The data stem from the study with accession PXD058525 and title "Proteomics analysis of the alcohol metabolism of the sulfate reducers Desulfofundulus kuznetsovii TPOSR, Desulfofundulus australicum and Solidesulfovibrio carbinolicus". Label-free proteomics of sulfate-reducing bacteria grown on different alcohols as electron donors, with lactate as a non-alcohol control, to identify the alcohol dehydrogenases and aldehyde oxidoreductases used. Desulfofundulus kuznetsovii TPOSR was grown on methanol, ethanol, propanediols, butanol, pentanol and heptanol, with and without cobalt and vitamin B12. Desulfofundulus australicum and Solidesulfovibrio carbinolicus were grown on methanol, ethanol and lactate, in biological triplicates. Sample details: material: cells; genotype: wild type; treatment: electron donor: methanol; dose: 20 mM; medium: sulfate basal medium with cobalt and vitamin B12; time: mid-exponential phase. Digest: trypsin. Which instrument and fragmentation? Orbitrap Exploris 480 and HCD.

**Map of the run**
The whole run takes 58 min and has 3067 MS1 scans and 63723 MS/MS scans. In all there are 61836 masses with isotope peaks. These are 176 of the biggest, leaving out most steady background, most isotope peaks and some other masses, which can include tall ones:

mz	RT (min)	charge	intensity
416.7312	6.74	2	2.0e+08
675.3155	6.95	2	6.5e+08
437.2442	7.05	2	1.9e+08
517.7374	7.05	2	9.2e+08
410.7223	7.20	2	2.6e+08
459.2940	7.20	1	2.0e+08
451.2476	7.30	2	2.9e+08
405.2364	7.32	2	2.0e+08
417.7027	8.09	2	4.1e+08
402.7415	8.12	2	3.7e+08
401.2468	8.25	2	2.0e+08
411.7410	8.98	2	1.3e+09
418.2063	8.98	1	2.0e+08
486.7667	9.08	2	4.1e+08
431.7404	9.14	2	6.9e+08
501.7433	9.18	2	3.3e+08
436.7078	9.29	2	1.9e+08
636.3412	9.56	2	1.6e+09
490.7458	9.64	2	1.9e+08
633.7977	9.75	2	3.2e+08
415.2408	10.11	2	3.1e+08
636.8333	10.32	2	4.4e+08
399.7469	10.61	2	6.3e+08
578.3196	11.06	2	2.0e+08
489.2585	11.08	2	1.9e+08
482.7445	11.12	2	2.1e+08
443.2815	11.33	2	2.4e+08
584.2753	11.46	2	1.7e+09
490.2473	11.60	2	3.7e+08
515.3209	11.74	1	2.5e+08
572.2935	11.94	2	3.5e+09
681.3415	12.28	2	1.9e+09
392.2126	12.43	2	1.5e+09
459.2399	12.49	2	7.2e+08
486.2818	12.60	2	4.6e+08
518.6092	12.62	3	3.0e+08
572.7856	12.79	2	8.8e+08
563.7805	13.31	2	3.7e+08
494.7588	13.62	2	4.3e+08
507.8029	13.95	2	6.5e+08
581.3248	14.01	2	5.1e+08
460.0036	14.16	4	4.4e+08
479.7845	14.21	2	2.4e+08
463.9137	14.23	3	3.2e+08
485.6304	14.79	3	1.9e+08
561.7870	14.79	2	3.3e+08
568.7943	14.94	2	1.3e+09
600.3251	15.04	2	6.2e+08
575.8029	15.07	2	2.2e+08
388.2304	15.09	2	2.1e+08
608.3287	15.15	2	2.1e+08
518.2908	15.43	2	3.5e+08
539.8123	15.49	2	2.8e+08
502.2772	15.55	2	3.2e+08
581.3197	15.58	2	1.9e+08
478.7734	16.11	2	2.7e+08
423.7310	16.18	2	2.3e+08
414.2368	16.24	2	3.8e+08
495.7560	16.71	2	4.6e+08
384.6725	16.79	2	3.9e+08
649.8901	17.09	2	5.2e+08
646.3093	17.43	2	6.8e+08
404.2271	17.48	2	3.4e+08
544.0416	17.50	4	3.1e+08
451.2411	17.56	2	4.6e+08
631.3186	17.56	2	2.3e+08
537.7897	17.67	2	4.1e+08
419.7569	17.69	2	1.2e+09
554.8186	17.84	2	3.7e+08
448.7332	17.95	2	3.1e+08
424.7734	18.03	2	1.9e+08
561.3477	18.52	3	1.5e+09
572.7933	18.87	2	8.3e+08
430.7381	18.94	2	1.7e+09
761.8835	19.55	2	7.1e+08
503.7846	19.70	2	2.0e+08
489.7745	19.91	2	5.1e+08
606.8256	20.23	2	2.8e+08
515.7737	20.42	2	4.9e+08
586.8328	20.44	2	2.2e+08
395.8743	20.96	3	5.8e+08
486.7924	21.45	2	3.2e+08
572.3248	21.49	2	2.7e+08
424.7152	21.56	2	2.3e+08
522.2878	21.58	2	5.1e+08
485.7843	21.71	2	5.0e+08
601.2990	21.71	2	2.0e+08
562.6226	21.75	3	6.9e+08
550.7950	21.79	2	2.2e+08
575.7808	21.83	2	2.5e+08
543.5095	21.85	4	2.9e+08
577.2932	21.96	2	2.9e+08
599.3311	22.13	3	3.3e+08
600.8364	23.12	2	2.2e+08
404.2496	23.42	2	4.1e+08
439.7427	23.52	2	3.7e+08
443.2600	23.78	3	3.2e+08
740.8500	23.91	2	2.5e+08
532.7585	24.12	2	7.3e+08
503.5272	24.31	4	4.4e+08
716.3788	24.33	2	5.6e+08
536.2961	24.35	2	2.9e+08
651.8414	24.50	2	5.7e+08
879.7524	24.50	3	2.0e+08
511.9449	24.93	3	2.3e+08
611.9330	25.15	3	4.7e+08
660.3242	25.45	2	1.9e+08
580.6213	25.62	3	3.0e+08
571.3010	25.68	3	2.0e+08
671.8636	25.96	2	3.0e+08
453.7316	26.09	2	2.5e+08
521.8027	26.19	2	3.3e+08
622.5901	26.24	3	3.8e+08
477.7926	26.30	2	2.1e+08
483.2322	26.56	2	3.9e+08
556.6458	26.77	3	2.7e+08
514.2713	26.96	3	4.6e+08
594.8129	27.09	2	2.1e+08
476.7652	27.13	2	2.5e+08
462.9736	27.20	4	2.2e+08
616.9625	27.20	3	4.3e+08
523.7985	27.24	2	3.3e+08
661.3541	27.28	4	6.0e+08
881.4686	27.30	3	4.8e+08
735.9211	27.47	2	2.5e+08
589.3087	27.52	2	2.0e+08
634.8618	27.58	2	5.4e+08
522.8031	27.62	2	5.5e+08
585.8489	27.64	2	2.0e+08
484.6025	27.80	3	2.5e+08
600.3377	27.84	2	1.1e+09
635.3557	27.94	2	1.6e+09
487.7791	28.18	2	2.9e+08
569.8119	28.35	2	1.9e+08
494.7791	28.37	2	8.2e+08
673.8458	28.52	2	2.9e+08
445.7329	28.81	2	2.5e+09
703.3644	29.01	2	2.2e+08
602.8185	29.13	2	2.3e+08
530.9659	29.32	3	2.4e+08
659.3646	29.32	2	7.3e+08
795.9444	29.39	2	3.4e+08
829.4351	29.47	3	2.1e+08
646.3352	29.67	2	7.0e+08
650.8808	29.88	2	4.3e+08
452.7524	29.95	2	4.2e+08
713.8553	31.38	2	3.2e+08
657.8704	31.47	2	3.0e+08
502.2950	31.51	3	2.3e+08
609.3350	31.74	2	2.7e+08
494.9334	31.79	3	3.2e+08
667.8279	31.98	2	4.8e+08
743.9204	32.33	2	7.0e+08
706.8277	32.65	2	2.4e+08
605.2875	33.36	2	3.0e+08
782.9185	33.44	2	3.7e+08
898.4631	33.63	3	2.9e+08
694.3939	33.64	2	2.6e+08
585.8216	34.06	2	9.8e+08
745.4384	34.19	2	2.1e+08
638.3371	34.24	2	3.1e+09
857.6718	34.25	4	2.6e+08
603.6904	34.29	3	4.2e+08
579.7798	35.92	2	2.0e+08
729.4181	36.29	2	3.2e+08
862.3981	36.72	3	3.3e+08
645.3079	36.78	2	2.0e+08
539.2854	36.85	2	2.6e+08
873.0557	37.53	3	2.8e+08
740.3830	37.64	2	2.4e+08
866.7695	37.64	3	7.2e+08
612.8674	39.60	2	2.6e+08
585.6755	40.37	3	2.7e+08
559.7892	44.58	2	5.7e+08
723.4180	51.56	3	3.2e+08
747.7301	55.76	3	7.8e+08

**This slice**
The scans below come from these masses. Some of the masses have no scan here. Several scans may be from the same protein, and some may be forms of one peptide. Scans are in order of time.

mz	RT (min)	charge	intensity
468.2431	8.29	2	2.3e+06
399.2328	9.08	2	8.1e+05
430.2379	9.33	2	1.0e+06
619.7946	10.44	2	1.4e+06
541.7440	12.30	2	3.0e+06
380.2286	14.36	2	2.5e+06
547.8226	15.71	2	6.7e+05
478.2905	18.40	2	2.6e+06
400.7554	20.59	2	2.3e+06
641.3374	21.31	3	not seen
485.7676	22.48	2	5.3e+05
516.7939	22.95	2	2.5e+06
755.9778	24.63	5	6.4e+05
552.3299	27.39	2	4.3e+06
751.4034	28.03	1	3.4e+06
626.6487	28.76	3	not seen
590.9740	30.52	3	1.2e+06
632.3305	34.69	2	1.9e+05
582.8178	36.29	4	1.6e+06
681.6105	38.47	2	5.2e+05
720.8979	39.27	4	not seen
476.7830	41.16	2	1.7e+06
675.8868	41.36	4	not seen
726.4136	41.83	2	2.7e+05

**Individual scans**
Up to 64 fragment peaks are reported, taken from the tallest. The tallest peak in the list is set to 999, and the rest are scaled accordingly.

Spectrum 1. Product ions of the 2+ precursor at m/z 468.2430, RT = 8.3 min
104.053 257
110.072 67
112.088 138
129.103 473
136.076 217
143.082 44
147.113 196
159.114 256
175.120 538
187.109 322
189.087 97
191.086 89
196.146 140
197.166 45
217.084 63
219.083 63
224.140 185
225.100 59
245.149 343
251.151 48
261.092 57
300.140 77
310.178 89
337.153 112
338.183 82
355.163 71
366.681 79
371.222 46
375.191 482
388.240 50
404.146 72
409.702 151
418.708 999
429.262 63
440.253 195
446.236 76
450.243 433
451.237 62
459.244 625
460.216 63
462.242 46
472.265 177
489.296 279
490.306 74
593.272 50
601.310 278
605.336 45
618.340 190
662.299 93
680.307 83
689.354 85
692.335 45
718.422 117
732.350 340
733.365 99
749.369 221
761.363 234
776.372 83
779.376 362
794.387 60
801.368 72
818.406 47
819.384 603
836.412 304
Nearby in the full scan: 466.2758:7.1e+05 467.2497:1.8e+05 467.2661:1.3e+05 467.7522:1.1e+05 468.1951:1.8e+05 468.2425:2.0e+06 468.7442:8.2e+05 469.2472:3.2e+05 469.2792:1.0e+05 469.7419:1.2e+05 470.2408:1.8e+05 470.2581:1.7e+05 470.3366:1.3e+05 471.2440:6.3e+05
Putative peptide: VSMETGRR - secure
From: Elongation factor G (fusA, A0A4P6HLY1, Solidesulfovibrio carbinolicus)
Matched peaks: 175.120 y1; 388.240 y3; 489.296 y4; 245.149 y4++; 618.340 y5; 749.369 y6; 375.191 y6++; 836.412 y7; 418.708 y7++; 187.109 b2; 761.363 b7; 371.222 y3-NH3; 472.265 y4-NH3; 601.310 y5-NH3; 732.350 y6-NH3; 366.681 y6-NH3++; 818.406 y7-H2O; 819.384 y7-NH3; 409.702 y7-H2O++; 300.140 b3-H2O; 159.114 a2; 733.365 a7; 459.244 prec-H2O++; 191.086 internal SM-CO; 219.083 internal SM; 261.092 internal ME; 104.053 immonium M; 112.088 immonium R-NH3

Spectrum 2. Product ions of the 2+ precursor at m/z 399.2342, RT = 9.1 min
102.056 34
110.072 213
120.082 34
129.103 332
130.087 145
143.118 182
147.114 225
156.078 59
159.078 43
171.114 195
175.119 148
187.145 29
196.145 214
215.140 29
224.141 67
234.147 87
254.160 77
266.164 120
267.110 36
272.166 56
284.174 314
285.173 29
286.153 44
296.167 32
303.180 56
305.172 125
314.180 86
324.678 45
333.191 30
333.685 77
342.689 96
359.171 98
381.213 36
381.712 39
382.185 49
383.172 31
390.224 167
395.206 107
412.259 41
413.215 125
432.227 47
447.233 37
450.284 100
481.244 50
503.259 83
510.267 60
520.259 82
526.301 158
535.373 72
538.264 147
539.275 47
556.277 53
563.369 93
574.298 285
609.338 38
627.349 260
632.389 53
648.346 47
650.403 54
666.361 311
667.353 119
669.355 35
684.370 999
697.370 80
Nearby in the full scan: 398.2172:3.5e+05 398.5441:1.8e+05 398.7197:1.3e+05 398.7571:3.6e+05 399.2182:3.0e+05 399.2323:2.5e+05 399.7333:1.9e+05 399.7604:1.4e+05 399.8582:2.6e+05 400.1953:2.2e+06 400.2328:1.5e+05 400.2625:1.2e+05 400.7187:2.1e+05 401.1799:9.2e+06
Putative peptide: LGTLEHK - secure
From: Elongation factor G (fusA, A0A4P6HLY1, Solidesulfovibrio carbinolicus)
Matched peaks: 147.114 y1; 284.174 y2; 413.215 y3; 526.301 y4; 627.349 y5; 314.180 y5++; 684.370 y6; 342.689 y6++; 171.114 b2; 272.166 b3; 129.103 y1-H2O; 130.087 y1-NH3; 266.164 y2-H2O; 395.206 y3-H2O; 609.338 y5-H2O; 305.172 y5-H2O++; 666.361 y6-H2O; 333.685 y6-H2O++; 143.118 a2; 390.224 prec-H2O++; 159.078 internal GT; 187.145 internal TL-CO; 215.140 internal TL; 267.110 internal EH; 481.244 internal TLEH; 102.056 immonium E; 110.072 immonium H

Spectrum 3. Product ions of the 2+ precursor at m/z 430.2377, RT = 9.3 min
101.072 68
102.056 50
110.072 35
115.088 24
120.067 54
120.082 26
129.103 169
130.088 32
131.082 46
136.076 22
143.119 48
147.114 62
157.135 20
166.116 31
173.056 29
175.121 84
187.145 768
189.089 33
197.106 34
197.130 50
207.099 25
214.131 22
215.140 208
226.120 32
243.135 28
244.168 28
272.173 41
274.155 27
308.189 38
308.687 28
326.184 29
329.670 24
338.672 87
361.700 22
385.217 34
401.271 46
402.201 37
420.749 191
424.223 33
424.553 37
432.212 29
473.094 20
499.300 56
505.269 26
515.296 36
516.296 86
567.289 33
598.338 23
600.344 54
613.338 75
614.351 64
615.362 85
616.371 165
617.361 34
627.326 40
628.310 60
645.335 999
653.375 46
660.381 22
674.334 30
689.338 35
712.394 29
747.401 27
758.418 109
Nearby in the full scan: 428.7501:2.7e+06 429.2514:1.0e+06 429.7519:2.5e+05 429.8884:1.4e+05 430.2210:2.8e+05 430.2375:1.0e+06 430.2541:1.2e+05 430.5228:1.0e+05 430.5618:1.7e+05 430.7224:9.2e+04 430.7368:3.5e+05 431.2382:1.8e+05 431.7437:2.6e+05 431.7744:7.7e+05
Putative peptide: TIENNLR - favoured
From: DUF1640 domain-containing protein (GFC01_01410, A0A6N7IMW1, Desulfofundulus thermobenzoicus), if the peptide is right
Matched peaks: 175.121 y1; 516.296 y4; 645.335 y5; 758.418 y6; 215.140 b2; 385.217 y3-NH3; 627.326 y5-H2O; 628.310 y5-NH3; 197.130 b2-H2O; 187.145 a2; 243.135 internal IE; 102.056 immonium E

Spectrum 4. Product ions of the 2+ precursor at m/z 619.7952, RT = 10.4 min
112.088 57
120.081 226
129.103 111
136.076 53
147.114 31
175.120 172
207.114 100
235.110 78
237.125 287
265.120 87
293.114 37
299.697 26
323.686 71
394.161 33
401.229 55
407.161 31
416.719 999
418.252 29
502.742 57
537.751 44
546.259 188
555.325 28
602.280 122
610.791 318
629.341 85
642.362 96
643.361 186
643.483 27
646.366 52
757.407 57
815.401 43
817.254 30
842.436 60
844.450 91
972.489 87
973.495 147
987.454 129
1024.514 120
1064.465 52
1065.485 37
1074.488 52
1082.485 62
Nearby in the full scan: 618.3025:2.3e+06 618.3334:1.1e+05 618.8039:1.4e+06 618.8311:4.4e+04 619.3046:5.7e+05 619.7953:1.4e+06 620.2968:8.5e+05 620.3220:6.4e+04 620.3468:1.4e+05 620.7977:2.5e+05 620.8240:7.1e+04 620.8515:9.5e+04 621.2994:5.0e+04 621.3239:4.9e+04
Putative peptide: FSGDGEEVSRR - probable
From: Elongation factor G (fusA, A0A4P6HLY1, Solidesulfovibrio carbinolicus)
Matched peaks: 175.120 y1; 418.252 y3; 646.366 y5; 323.686 y5++; 416.719 y7++; 502.742 y9++; 546.259 y10++; 235.110 b2; 407.161 b4; 1064.465 b10; 401.229 y3-NH3; 629.341 y5-NH3; 815.401 y7-NH3; 987.454 y9-NH3; 1074.488 y10-NH3; 537.751 y10-NH3++; 207.114 a2; 610.791 prec-H2O++; 112.088 immonium R-NH3; 120.081 immonium F

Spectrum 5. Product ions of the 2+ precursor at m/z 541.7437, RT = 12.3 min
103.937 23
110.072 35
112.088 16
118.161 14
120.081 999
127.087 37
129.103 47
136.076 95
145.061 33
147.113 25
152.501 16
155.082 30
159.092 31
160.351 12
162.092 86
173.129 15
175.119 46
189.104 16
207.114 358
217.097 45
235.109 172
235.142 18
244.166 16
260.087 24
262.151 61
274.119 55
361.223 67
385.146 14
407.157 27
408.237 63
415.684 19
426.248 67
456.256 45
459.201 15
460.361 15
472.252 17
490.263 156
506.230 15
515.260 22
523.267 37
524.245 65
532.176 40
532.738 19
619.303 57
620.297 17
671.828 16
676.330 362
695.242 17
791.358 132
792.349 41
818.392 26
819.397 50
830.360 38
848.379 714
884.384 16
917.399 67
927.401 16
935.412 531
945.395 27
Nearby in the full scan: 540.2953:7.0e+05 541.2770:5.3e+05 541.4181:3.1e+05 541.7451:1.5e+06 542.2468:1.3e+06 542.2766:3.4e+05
Against scan 4, the neutral mass is about 156.10 Da lighter. The peaks in common include scan 4's b2, b4 and y1. Moved by the same mass: scan 4's y3 to 262.151 (y2 here), y5 to 490.263 (y4 here).
Putative peptide: FSGDGEEVSR - secure
From: Elongation factor G (fusA, A0A4P6HLY1, Solidesulfovibrio carbinolicus)
Matched peaks: 175.119 y1; 262.151 y2; 361.223 y3; 490.263 y4; 619.303 y5; 676.330 y6; 791.358 y7; 848.379 y8; 935.412 y9; 235.109 b2; 407.157 b4; 472.252 y4-H2O; 830.360 y8-H2O; 415.684 y8-H2O++; 917.399 y9-H2O; 459.201 y9-H2O++; 217.097 b2-H2O; 274.119 b3-H2O; 207.114 a2; 532.738 prec-H2O++; 145.061 internal SG; 260.087 internal SGD; 112.088 immonium R-NH3; 120.081 immonium F

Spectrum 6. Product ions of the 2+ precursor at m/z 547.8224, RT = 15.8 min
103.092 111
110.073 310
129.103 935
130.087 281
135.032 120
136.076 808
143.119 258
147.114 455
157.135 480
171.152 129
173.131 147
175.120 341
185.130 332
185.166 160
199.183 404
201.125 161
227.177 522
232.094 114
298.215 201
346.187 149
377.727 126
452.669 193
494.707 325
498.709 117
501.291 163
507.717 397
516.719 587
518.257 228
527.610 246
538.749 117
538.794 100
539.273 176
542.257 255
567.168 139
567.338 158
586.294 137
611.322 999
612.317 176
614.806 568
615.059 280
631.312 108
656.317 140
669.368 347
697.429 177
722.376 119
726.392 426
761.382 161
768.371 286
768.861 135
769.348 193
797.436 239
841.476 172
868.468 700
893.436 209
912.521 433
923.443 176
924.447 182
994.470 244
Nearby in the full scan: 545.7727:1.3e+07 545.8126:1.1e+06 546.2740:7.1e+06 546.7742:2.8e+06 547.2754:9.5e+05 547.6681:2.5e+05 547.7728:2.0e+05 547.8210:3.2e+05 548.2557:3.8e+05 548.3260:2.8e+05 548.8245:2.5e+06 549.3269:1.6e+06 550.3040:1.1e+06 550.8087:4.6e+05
Putative peptide: LLAAGPATPQR - probable
From: B12-binding domain-containing radical SAM protein (C3Y92_18895, A0A4P6HPH0, Solidesulfovibrio carbinolicus)
Matched peaks: 175.120 y1; 669.368 y6; 726.392 y7; 797.436 y8; 868.468 y9; 227.177 b2; 298.215 b3; 199.183 a2

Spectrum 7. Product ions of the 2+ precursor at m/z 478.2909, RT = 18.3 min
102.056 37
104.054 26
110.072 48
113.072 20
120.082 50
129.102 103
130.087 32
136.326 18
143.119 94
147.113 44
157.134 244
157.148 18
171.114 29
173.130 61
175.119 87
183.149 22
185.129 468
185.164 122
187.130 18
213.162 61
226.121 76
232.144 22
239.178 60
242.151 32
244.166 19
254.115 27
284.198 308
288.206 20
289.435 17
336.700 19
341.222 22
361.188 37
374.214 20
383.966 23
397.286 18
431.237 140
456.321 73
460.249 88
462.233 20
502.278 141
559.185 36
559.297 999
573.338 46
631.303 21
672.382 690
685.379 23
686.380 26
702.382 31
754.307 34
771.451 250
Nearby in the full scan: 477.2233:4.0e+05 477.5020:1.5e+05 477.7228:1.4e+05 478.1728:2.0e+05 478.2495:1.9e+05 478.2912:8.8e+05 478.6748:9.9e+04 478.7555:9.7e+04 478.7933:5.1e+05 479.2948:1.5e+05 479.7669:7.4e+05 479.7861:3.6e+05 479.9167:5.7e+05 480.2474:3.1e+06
Putative peptide: ALVLGAGGAAR - secure
From: Shikimate dehydrogenase (NADP(+)) (aroE, A0A4P6HRF8, Solidesulfovibrio carbinolicus)
Matched peaks: 175.119 y1; 374.214 y4; 431.237 y5; 502.278 y6; 559.297 y7; 672.382 y8; 336.700 y8++; 771.451 y9; 185.129 b2; 284.198 b3; 397.286 b4; 157.134 a2; 143.119 internal LG-CO; 171.114 internal LG; 185.164 internal LV-CO; 213.162 internal LV; 242.151 internal LGA; 341.222 internal VLGA

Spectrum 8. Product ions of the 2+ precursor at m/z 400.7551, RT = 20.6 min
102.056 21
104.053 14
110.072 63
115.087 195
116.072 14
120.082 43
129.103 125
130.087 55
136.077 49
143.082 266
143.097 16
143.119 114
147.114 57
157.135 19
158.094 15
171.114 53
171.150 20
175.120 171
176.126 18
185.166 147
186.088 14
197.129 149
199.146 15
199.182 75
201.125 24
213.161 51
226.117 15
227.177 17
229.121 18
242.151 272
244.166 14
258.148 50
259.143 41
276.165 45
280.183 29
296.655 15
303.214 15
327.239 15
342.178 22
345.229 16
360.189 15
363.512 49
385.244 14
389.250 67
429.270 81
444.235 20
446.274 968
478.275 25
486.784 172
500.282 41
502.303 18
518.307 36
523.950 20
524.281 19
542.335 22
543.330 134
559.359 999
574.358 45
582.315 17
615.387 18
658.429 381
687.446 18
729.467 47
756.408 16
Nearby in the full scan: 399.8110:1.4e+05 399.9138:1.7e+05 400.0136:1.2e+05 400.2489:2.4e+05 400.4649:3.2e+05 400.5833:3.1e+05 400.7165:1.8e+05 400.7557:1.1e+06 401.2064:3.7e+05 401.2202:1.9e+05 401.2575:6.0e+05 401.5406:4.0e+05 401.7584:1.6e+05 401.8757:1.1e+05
Putative peptide: AAVLGLTR - secure
From: Shikimate dehydrogenase (NADP(+)) (aroE, A0A4P6HRF8, Solidesulfovibrio carbinolicus)
Matched peaks: 175.120 y1; 276.165 y2; 389.250 y3; 446.274 y4; 559.359 y5; 280.183 y5++; 658.429 y6; 729.467 y7; 143.082 b2; 242.151 b3; 158.094 y1-NH3; 259.143 y2-NH3; 542.335 y5-NH3; 115.087 a2; 143.119 internal AV-CO; 171.114 internal AV; 185.166 internal VL-CO; 213.161 internal VL; 385.244 internal LGLT

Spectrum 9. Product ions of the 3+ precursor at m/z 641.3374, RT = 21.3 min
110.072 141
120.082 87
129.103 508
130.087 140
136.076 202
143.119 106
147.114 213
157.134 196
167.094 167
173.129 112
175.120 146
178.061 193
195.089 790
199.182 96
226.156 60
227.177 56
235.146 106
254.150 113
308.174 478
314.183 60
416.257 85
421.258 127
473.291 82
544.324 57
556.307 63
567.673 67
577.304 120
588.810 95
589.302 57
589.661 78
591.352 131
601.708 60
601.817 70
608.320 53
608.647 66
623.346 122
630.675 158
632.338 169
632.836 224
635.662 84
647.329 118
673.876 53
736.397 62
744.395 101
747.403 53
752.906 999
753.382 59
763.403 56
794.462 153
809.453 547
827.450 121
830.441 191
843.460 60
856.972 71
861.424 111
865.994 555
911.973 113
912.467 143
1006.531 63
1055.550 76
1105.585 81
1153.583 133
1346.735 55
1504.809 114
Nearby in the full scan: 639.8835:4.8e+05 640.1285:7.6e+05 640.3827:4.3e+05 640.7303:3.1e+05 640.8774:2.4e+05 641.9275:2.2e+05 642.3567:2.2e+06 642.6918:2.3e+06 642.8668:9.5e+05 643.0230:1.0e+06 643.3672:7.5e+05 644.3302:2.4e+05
Putative peptide: VYSGRLEAGKDVWNATR - probable
From: Elongation factor G (fusA, A0A4P6HLY1, Solidesulfovibrio carbinolicus)
Matched peaks: 175.120 y1; 647.329 y5; 861.424 y7; 830.441 y15++; 911.973 y16++; 608.320 y16+++; 588.810 b11++; 235.146 a2; 635.662 prec-NH3+++; 136.076 immonium Y; 912.467 y16++ M+1

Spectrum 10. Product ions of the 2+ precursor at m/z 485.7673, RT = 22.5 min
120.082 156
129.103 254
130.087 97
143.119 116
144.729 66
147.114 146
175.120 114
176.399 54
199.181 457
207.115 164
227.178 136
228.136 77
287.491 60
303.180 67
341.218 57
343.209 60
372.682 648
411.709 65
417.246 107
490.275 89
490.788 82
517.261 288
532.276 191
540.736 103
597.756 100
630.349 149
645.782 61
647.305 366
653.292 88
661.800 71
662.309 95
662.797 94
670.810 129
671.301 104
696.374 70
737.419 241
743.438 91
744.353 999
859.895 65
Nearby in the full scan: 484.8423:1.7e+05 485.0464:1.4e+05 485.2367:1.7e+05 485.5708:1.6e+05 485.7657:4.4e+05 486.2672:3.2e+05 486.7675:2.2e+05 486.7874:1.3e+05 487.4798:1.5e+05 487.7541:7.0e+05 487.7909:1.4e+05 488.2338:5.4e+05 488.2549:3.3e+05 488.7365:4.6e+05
Putative peptide: LLPDDELR - secure
From: Shikimate dehydrogenase (NADP(+)) (aroE, A0A4P6HRF8, Solidesulfovibrio carbinolicus)
Matched peaks: 175.120 y1; 417.246 y3; 532.276 y4; 647.305 y5; 744.353 y6; 372.682 y6++; 227.178 b2; 199.181 a2

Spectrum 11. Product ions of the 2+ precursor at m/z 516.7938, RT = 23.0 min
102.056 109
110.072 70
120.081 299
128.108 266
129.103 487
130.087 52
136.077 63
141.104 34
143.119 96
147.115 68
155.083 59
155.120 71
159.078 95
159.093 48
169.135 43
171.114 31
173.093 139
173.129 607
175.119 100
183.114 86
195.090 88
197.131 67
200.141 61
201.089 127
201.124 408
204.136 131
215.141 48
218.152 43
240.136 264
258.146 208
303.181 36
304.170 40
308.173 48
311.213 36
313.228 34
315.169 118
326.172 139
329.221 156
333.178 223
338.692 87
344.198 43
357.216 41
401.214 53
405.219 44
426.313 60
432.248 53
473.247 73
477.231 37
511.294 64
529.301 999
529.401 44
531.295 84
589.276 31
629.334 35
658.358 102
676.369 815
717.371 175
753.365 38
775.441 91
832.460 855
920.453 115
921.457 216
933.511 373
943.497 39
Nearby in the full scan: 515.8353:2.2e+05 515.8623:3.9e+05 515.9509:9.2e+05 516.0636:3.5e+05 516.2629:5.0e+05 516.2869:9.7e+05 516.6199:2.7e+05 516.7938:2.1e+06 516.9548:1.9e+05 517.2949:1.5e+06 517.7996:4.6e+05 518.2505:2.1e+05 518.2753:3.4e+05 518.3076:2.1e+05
Putative peptide: VTGVFPVEGK - secure
From: Elongation factor G (fusA, A0A4P6HLY1, Solidesulfovibrio carbinolicus)
Matched peaks: 147.115 y1; 204.136 y2; 333.178 y3; 432.248 y4; 529.301 y5; 676.369 y6; 338.692 y6++; 775.441 y7; 832.460 y8; 933.511 y9; 201.124 b2; 258.146 b3; 357.216 b4; 129.103 y1-H2O; 130.087 y1-NH3; 315.169 y3-H2O; 511.294 y5-H2O; 658.358 y6-H2O; 183.114 b2-H2O; 240.136 b3-H2O; 173.129 a2; 329.221 a4; 159.078 internal TG; 169.135 internal PV-CO; 197.131 internal PV; 304.170 internal GVF; 326.172 internal PVE; 344.198 internal VFP; 102.056 immonium E; 120.081 immonium F

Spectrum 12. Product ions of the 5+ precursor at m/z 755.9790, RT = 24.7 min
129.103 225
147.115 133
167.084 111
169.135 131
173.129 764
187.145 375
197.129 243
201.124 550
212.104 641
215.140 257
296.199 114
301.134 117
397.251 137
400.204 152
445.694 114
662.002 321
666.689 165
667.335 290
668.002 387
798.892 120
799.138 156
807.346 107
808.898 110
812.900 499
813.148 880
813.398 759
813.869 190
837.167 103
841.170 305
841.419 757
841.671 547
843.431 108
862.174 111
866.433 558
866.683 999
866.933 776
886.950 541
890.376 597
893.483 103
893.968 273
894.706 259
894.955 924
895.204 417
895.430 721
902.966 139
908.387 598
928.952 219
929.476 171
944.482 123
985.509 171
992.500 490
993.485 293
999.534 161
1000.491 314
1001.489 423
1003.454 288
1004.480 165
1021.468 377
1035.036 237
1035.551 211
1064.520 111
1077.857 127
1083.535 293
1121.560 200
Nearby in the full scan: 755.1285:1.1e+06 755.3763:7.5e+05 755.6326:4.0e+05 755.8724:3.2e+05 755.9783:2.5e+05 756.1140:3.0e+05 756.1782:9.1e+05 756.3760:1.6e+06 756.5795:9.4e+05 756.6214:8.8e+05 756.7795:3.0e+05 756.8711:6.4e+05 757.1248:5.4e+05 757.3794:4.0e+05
Putative peptide: unidentified

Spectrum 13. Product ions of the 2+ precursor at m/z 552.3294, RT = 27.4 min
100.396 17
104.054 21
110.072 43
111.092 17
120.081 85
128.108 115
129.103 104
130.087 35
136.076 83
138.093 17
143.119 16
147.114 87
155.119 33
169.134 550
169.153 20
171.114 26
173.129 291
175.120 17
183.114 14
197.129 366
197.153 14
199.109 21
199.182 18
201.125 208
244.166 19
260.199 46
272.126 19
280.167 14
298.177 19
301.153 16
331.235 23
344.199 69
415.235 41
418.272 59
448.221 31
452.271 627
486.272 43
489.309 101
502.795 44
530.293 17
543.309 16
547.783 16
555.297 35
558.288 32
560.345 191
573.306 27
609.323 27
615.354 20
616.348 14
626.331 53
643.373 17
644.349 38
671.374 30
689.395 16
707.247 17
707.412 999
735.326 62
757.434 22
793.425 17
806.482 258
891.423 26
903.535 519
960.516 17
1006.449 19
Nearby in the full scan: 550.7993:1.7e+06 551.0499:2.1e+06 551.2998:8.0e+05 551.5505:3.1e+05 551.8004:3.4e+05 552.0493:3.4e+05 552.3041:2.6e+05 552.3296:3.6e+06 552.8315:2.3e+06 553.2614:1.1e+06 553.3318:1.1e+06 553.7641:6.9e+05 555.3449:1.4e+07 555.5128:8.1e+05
Putative peptide: VTPVFAASALK - secure
From: Elongation factor G (fusA, A0A4P6HLY1, Solidesulfovibrio carbinolicus)
Matched peaks: 147.114 y1; 260.199 y2; 331.235 y3; 418.272 y4; 489.309 y5; 560.345 y6; 707.412 y7; 806.482 y8; 903.535 y9; 452.271 y9++; 502.795 y10++; 201.125 b2; 298.177 b3; 615.354 b6; 129.103 y1-H2O; 130.087 y1-NH3; 689.395 y7-H2O; 183.114 b2-H2O; 280.167 b3-H2O; 173.129 a2; 169.134 internal PV-CO; 171.114 internal TP-CO; 197.129 internal PV; 199.109 internal TP; 301.153 internal AASA; 344.199 internal PVF; 415.235 internal PVFA; 486.272 internal PVFAA; 573.306 internal PVFAAS; 120.081 immonium F
Apparently also in the isolation window: VDGVGWMEGR, charge 2, m/z 553.26; its peaks: 175.120 y1; 272.126 b3; 735.326 y6; 891.423 y8; 1006.449 y9

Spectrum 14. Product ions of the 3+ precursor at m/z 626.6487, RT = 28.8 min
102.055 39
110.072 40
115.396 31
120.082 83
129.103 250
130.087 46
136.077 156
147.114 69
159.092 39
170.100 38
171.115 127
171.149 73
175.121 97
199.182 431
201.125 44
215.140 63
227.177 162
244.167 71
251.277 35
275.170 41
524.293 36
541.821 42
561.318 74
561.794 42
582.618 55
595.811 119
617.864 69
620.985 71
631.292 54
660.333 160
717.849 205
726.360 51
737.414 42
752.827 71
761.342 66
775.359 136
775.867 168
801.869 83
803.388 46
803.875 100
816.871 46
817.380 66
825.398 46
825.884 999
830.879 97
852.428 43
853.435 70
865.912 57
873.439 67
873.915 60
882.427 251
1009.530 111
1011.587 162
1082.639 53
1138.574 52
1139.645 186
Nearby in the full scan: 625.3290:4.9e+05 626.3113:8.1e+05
Putative peptide: LLTDDEAAYAAPWRER at M+1 - probable
From: Elongation factor G (fusA, A0A4P6HLY1, Solidesulfovibrio carbinolicus)
Matched peaks: 175.121 y1; 595.811 y10++; 660.333 y11++; 717.849 y12++; 775.359 y13++; 825.884 y14++; 882.427 y15++; 227.177 b2; 873.915 y15-NH3++; 199.182 a2; 215.140 internal LT; 102.055 immonium E; 136.077 immonium Y; 159.092 immonium W; 775.867 y13++ M+1

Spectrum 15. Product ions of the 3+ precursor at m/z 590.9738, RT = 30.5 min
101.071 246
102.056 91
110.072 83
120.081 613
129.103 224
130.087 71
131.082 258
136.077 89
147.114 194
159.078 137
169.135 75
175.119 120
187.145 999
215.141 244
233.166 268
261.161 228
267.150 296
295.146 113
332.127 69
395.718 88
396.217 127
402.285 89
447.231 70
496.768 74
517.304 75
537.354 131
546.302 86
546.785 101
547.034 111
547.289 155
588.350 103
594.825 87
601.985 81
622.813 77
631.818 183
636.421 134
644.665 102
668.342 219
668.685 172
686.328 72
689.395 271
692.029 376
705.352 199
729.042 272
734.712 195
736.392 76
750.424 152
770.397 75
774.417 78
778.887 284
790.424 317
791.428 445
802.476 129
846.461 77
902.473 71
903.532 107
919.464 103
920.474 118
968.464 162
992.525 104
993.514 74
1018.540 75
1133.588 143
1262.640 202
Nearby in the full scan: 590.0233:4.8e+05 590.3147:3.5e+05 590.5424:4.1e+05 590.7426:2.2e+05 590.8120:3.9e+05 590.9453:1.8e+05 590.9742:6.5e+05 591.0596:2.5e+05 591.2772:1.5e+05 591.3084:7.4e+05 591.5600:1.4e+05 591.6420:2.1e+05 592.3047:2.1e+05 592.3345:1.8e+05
Putative peptide: TIFFEDDTLTADKVR - secure
From: B12-binding domain-containing radical SAM protein (C3Y92_18895, A0A4P6HPH0, Solidesulfovibrio carbinolicus)
Matched peaks: 175.119 y1; 402.285 y3; 517.304 y4; 588.350 y5; 689.395 y6; 802.476 y7; 903.532 y8; 1018.540 y9; 1133.588 y10; 1262.640 y11; 631.818 y11++; 705.352 y12++; 778.887 y13++; 215.141 b2; 622.813 y11-H2O++; 187.145 a2; 102.056 immonium E; 120.081 immonium F

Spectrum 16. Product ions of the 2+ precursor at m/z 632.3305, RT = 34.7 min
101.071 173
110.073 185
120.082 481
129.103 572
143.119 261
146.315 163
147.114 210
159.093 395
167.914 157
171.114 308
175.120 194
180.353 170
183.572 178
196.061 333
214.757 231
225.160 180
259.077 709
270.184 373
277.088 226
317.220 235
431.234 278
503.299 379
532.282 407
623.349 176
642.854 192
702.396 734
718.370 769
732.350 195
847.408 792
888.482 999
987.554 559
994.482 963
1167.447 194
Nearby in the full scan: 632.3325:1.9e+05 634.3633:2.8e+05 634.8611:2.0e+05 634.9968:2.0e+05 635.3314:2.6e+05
Putative peptide: GLVFEWTANAR - secure
From: B12-binding domain-containing radical SAM protein (C3Y92_18895, A0A4P6HPH0, Solidesulfovibrio carbinolicus)
Matched peaks: 175.120 y1; 431.234 y4; 532.282 y5; 718.370 y6; 847.408 y7; 994.482 y8; 171.114 b2; 270.184 b3; 143.119 a2; 120.082 immonium F; 159.093 immonium W

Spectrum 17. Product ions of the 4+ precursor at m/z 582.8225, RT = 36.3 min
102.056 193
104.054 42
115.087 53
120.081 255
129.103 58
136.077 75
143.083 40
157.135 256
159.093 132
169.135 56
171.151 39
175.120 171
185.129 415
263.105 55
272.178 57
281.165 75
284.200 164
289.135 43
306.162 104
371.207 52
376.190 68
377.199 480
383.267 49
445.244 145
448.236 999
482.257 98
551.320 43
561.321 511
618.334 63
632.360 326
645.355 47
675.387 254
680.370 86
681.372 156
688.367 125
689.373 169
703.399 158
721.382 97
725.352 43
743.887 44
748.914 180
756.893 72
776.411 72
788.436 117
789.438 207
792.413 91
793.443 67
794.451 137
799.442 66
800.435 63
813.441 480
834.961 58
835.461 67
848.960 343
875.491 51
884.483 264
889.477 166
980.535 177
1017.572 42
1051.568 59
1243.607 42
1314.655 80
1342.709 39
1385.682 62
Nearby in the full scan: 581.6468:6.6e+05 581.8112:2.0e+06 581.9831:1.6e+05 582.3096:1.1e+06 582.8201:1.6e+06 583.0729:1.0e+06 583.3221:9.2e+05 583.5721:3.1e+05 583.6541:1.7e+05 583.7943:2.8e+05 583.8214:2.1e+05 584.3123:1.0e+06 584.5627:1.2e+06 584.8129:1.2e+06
Putative peptide: IAVVNKLDRPGADFEAALAAMR - secure
From: Elongation factor G (fusA, A0A4P6HLY1, Solidesulfovibrio carbinolicus)
Matched peaks: 175.120 y1; 306.162 y2; 377.199 y3; 448.236 y4; 561.321 y5; 281.165 y5++; 632.360 y6; 703.399 y7; 185.129 b2; 284.200 b3; 383.267 b4; 675.387 b13++; 748.914 b14++; 813.441 b15++; 848.960 b16++; 884.483 b17++; 289.135 y2-NH3; 157.135 a2; 115.087 internal AA-CO; 143.083 internal AA; 263.105 internal DF; 102.056 immonium E; 104.054 immonium M; 120.081 immonium F

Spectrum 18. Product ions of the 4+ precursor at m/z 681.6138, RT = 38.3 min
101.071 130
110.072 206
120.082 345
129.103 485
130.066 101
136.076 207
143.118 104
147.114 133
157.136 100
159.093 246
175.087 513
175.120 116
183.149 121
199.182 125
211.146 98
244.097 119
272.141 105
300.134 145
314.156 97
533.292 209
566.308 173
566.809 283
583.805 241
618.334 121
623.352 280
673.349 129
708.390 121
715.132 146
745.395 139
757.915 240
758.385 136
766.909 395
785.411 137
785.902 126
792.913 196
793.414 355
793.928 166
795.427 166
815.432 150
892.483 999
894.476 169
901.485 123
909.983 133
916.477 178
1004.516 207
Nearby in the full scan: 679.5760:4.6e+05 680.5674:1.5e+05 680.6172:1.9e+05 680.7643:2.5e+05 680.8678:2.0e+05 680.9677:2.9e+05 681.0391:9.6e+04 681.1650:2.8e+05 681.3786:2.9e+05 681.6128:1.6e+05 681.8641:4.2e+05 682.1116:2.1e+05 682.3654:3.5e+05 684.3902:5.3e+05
Putative peptide: unidentified

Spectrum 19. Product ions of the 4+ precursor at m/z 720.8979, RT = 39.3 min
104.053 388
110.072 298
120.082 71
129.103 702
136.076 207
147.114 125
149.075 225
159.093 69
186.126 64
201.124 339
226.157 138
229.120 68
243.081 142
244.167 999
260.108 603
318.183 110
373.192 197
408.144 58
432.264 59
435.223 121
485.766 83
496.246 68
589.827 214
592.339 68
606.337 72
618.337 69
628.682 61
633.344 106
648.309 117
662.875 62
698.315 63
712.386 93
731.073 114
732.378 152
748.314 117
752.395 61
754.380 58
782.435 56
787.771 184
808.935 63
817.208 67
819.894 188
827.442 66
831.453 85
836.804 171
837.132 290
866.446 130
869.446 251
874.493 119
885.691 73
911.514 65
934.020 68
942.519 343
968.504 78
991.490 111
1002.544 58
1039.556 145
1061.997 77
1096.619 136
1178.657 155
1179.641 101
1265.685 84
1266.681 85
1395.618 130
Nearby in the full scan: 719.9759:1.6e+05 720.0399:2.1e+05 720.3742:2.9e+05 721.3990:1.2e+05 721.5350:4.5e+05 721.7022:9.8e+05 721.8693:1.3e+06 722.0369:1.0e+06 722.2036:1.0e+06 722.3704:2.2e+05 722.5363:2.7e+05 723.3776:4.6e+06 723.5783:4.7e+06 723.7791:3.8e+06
Putative peptide: MQLFGIIGHPLGHTLSPLVHNWGISR - secure
From: Shikimate dehydrogenase (NADP(+)) (aroE, A0A4P6HRF8, Solidesulfovibrio carbinolicus)
Matched peaks: 432.264 y4; 618.337 y5; 732.378 y6; 869.446 y7; 435.223 y7++; 968.504 y8; 1178.657 y10; 589.827 y10++; 1265.685 y11; 633.344 y11++; 808.935 y14++; 942.519 y17++; 628.682 y17+++; 1039.556 y19++; 731.073 y20+++; 787.771 y22+++; 836.804 y23+++; 874.493 y24+++; 260.108 b2; 373.192 b3; 934.020 y17-NH3++; 1002.544 y18-NH3++; 243.081 b2-NH3; 201.124 internal LS; 318.183 internal LFG; 104.053 immonium M; 110.072 immonium H; 120.082 immonium F; 159.093 immonium W; 837.132 y23+++ M+1; 1266.681 y11 M+1

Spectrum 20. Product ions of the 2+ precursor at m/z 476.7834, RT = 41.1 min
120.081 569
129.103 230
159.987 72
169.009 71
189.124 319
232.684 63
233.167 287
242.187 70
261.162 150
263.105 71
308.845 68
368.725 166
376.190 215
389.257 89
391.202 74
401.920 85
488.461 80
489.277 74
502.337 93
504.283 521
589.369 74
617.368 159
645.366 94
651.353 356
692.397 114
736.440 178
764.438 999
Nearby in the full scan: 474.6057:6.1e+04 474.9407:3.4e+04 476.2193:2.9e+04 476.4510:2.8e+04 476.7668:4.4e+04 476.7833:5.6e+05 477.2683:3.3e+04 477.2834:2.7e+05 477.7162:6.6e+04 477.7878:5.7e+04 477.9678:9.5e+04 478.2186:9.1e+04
Putative peptide: FLKFDLLG - secure
From: Elongation factor G (fusA, A0A4P6HLY1, Solidesulfovibrio carbinolicus)
Matched peaks: 189.124 y2; 692.397 y6; 261.162 b2; 389.257 b3; 651.353 b5; 764.438 b6; 233.167 a2; 736.440 a6; 242.187 internal LK; 263.105 internal FD; 376.190 internal FDL; 391.202 internal KFD; 489.277 internal FDLL; 504.283 internal LKFD; 120.081 immonium F

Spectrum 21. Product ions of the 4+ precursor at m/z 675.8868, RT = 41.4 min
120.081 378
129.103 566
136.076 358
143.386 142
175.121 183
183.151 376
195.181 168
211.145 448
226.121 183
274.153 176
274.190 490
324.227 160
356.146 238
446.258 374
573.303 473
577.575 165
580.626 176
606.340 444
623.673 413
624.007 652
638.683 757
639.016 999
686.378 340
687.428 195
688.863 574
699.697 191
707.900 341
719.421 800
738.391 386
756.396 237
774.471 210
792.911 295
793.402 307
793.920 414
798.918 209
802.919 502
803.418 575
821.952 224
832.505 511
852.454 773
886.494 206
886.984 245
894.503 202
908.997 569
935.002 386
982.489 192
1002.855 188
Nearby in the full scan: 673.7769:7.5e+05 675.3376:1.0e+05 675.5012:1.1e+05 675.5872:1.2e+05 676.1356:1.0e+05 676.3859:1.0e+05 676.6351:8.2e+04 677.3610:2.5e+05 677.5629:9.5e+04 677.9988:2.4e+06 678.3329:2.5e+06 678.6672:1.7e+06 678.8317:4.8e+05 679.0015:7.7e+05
Putative peptide: AAVHQVLLPEEVSTLLADKLPSDVR - probable
From: Chromosomal replication initiator protein DnaA (C3Y92_06775, A0A4P6HKC9, Solidesulfovibrio carbinolicus)
Matched peaks: 175.121 y1; 274.190 y2; 573.303 y5; 686.378 y6; 707.900 y13++; 821.952 y15++; 935.002 y17++; 623.673 y17+++; 606.340 b6; 719.421 b7; 832.505 b8; 886.494 b17++; 324.227 internal LLP; 356.146 internal PEE; 624.007 y17+++ M+1

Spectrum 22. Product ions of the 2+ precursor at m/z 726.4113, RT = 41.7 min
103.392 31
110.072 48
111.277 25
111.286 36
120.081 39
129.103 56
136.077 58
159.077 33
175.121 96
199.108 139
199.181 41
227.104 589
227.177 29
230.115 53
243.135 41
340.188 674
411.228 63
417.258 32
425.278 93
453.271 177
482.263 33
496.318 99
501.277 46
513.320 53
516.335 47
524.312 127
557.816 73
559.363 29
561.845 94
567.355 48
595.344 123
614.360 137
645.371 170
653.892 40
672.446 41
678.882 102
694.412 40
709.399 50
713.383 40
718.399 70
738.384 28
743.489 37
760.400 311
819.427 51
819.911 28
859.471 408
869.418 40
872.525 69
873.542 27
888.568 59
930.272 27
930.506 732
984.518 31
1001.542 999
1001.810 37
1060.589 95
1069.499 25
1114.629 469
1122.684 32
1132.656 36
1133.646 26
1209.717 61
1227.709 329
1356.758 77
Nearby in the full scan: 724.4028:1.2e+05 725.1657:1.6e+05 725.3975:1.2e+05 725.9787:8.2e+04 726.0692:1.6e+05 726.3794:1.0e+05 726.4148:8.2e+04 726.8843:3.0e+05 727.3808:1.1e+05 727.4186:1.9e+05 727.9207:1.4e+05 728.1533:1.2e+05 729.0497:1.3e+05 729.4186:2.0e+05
Putative peptide: no confident match

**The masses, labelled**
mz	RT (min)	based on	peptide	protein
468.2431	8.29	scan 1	VSMETGRR	fusA
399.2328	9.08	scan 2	LGTLEHK	fusA
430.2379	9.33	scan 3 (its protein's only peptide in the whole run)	TIENNLR (uncertain)	DUF1640 domain-containing protein (A0A6N7IMW1), if the peptide is right (rests on one peptide)
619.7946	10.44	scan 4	FSGDGEEVSRR	fusA
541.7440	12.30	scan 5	FSGDGEEVSR	fusA
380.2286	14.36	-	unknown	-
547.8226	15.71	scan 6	LLAAGPATPQR	B12-binding domain-containing radical SAM protein (A0A4P6HPH0)
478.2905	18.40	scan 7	ALVLGAGGAAR	aroE
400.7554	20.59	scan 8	AAVLGLTR	aroE
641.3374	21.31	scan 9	VYSGRLEAGKDVWNATR	fusA
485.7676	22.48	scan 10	LLPDDELR	aroE
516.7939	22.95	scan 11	VTGVFPVEGK	fusA
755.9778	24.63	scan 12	unknown	-
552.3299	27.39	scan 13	VTPVFAASALK	fusA
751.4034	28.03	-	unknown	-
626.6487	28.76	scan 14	LLTDDEAAYAAPWRER at M+1	fusA
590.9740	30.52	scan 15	TIFFEDDTLTADKVR	B12-binding domain-containing radical SAM protein (A0A4P6HPH0)
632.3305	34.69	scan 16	GLVFEWTANAR	B12-binding domain-containing radical SAM protein (A0A4P6HPH0)
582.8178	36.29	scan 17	IAVVNKLDRPGADFEAALAAMR	fusA
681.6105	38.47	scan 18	unknown	-
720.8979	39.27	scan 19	MQLFGIIGHPLGHTLSPLVHNWGISR	aroE
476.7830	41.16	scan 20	FLKFDLLG	fusA
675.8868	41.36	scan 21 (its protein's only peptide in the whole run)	AAVHQVLLPEEVSTLLADKLPSDVR	Chromosomal replication initiator protein DnaA (A0A4P6HKC9) (rests on one peptide)
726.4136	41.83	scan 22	unknown	-

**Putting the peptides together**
- Scans 1, 2, 4, 5, 9, 11, 13, 14, 17 and 20: 10 peptides of Elongation factor G (fusA, A0A4P6HLY1, Solidesulfovibrio carbinolicus). These scans cover residues 136-157, 191-217, 250-267, 319-326, 332-348, 568-577 and 674-681 of its 681 residues.
- Scans 6, 15 and 16: 3 peptides of B12-binding domain-containing radical SAM protein (C3Y92_18895, A0A4P6HPH0, Solidesulfovibrio carbinolicus). These scans cover residues 145-155, 262-276 and 288-298 of its 490 residues.
- Scans 7, 8, 10 and 19: 4 peptides of Shikimate dehydrogenase (NADP(+)) (aroE, A0A4P6HRF8, Solidesulfovibrio carbinolicus). These scans cover residues 1-26, 119-137 and 252-259 of its 274 residues.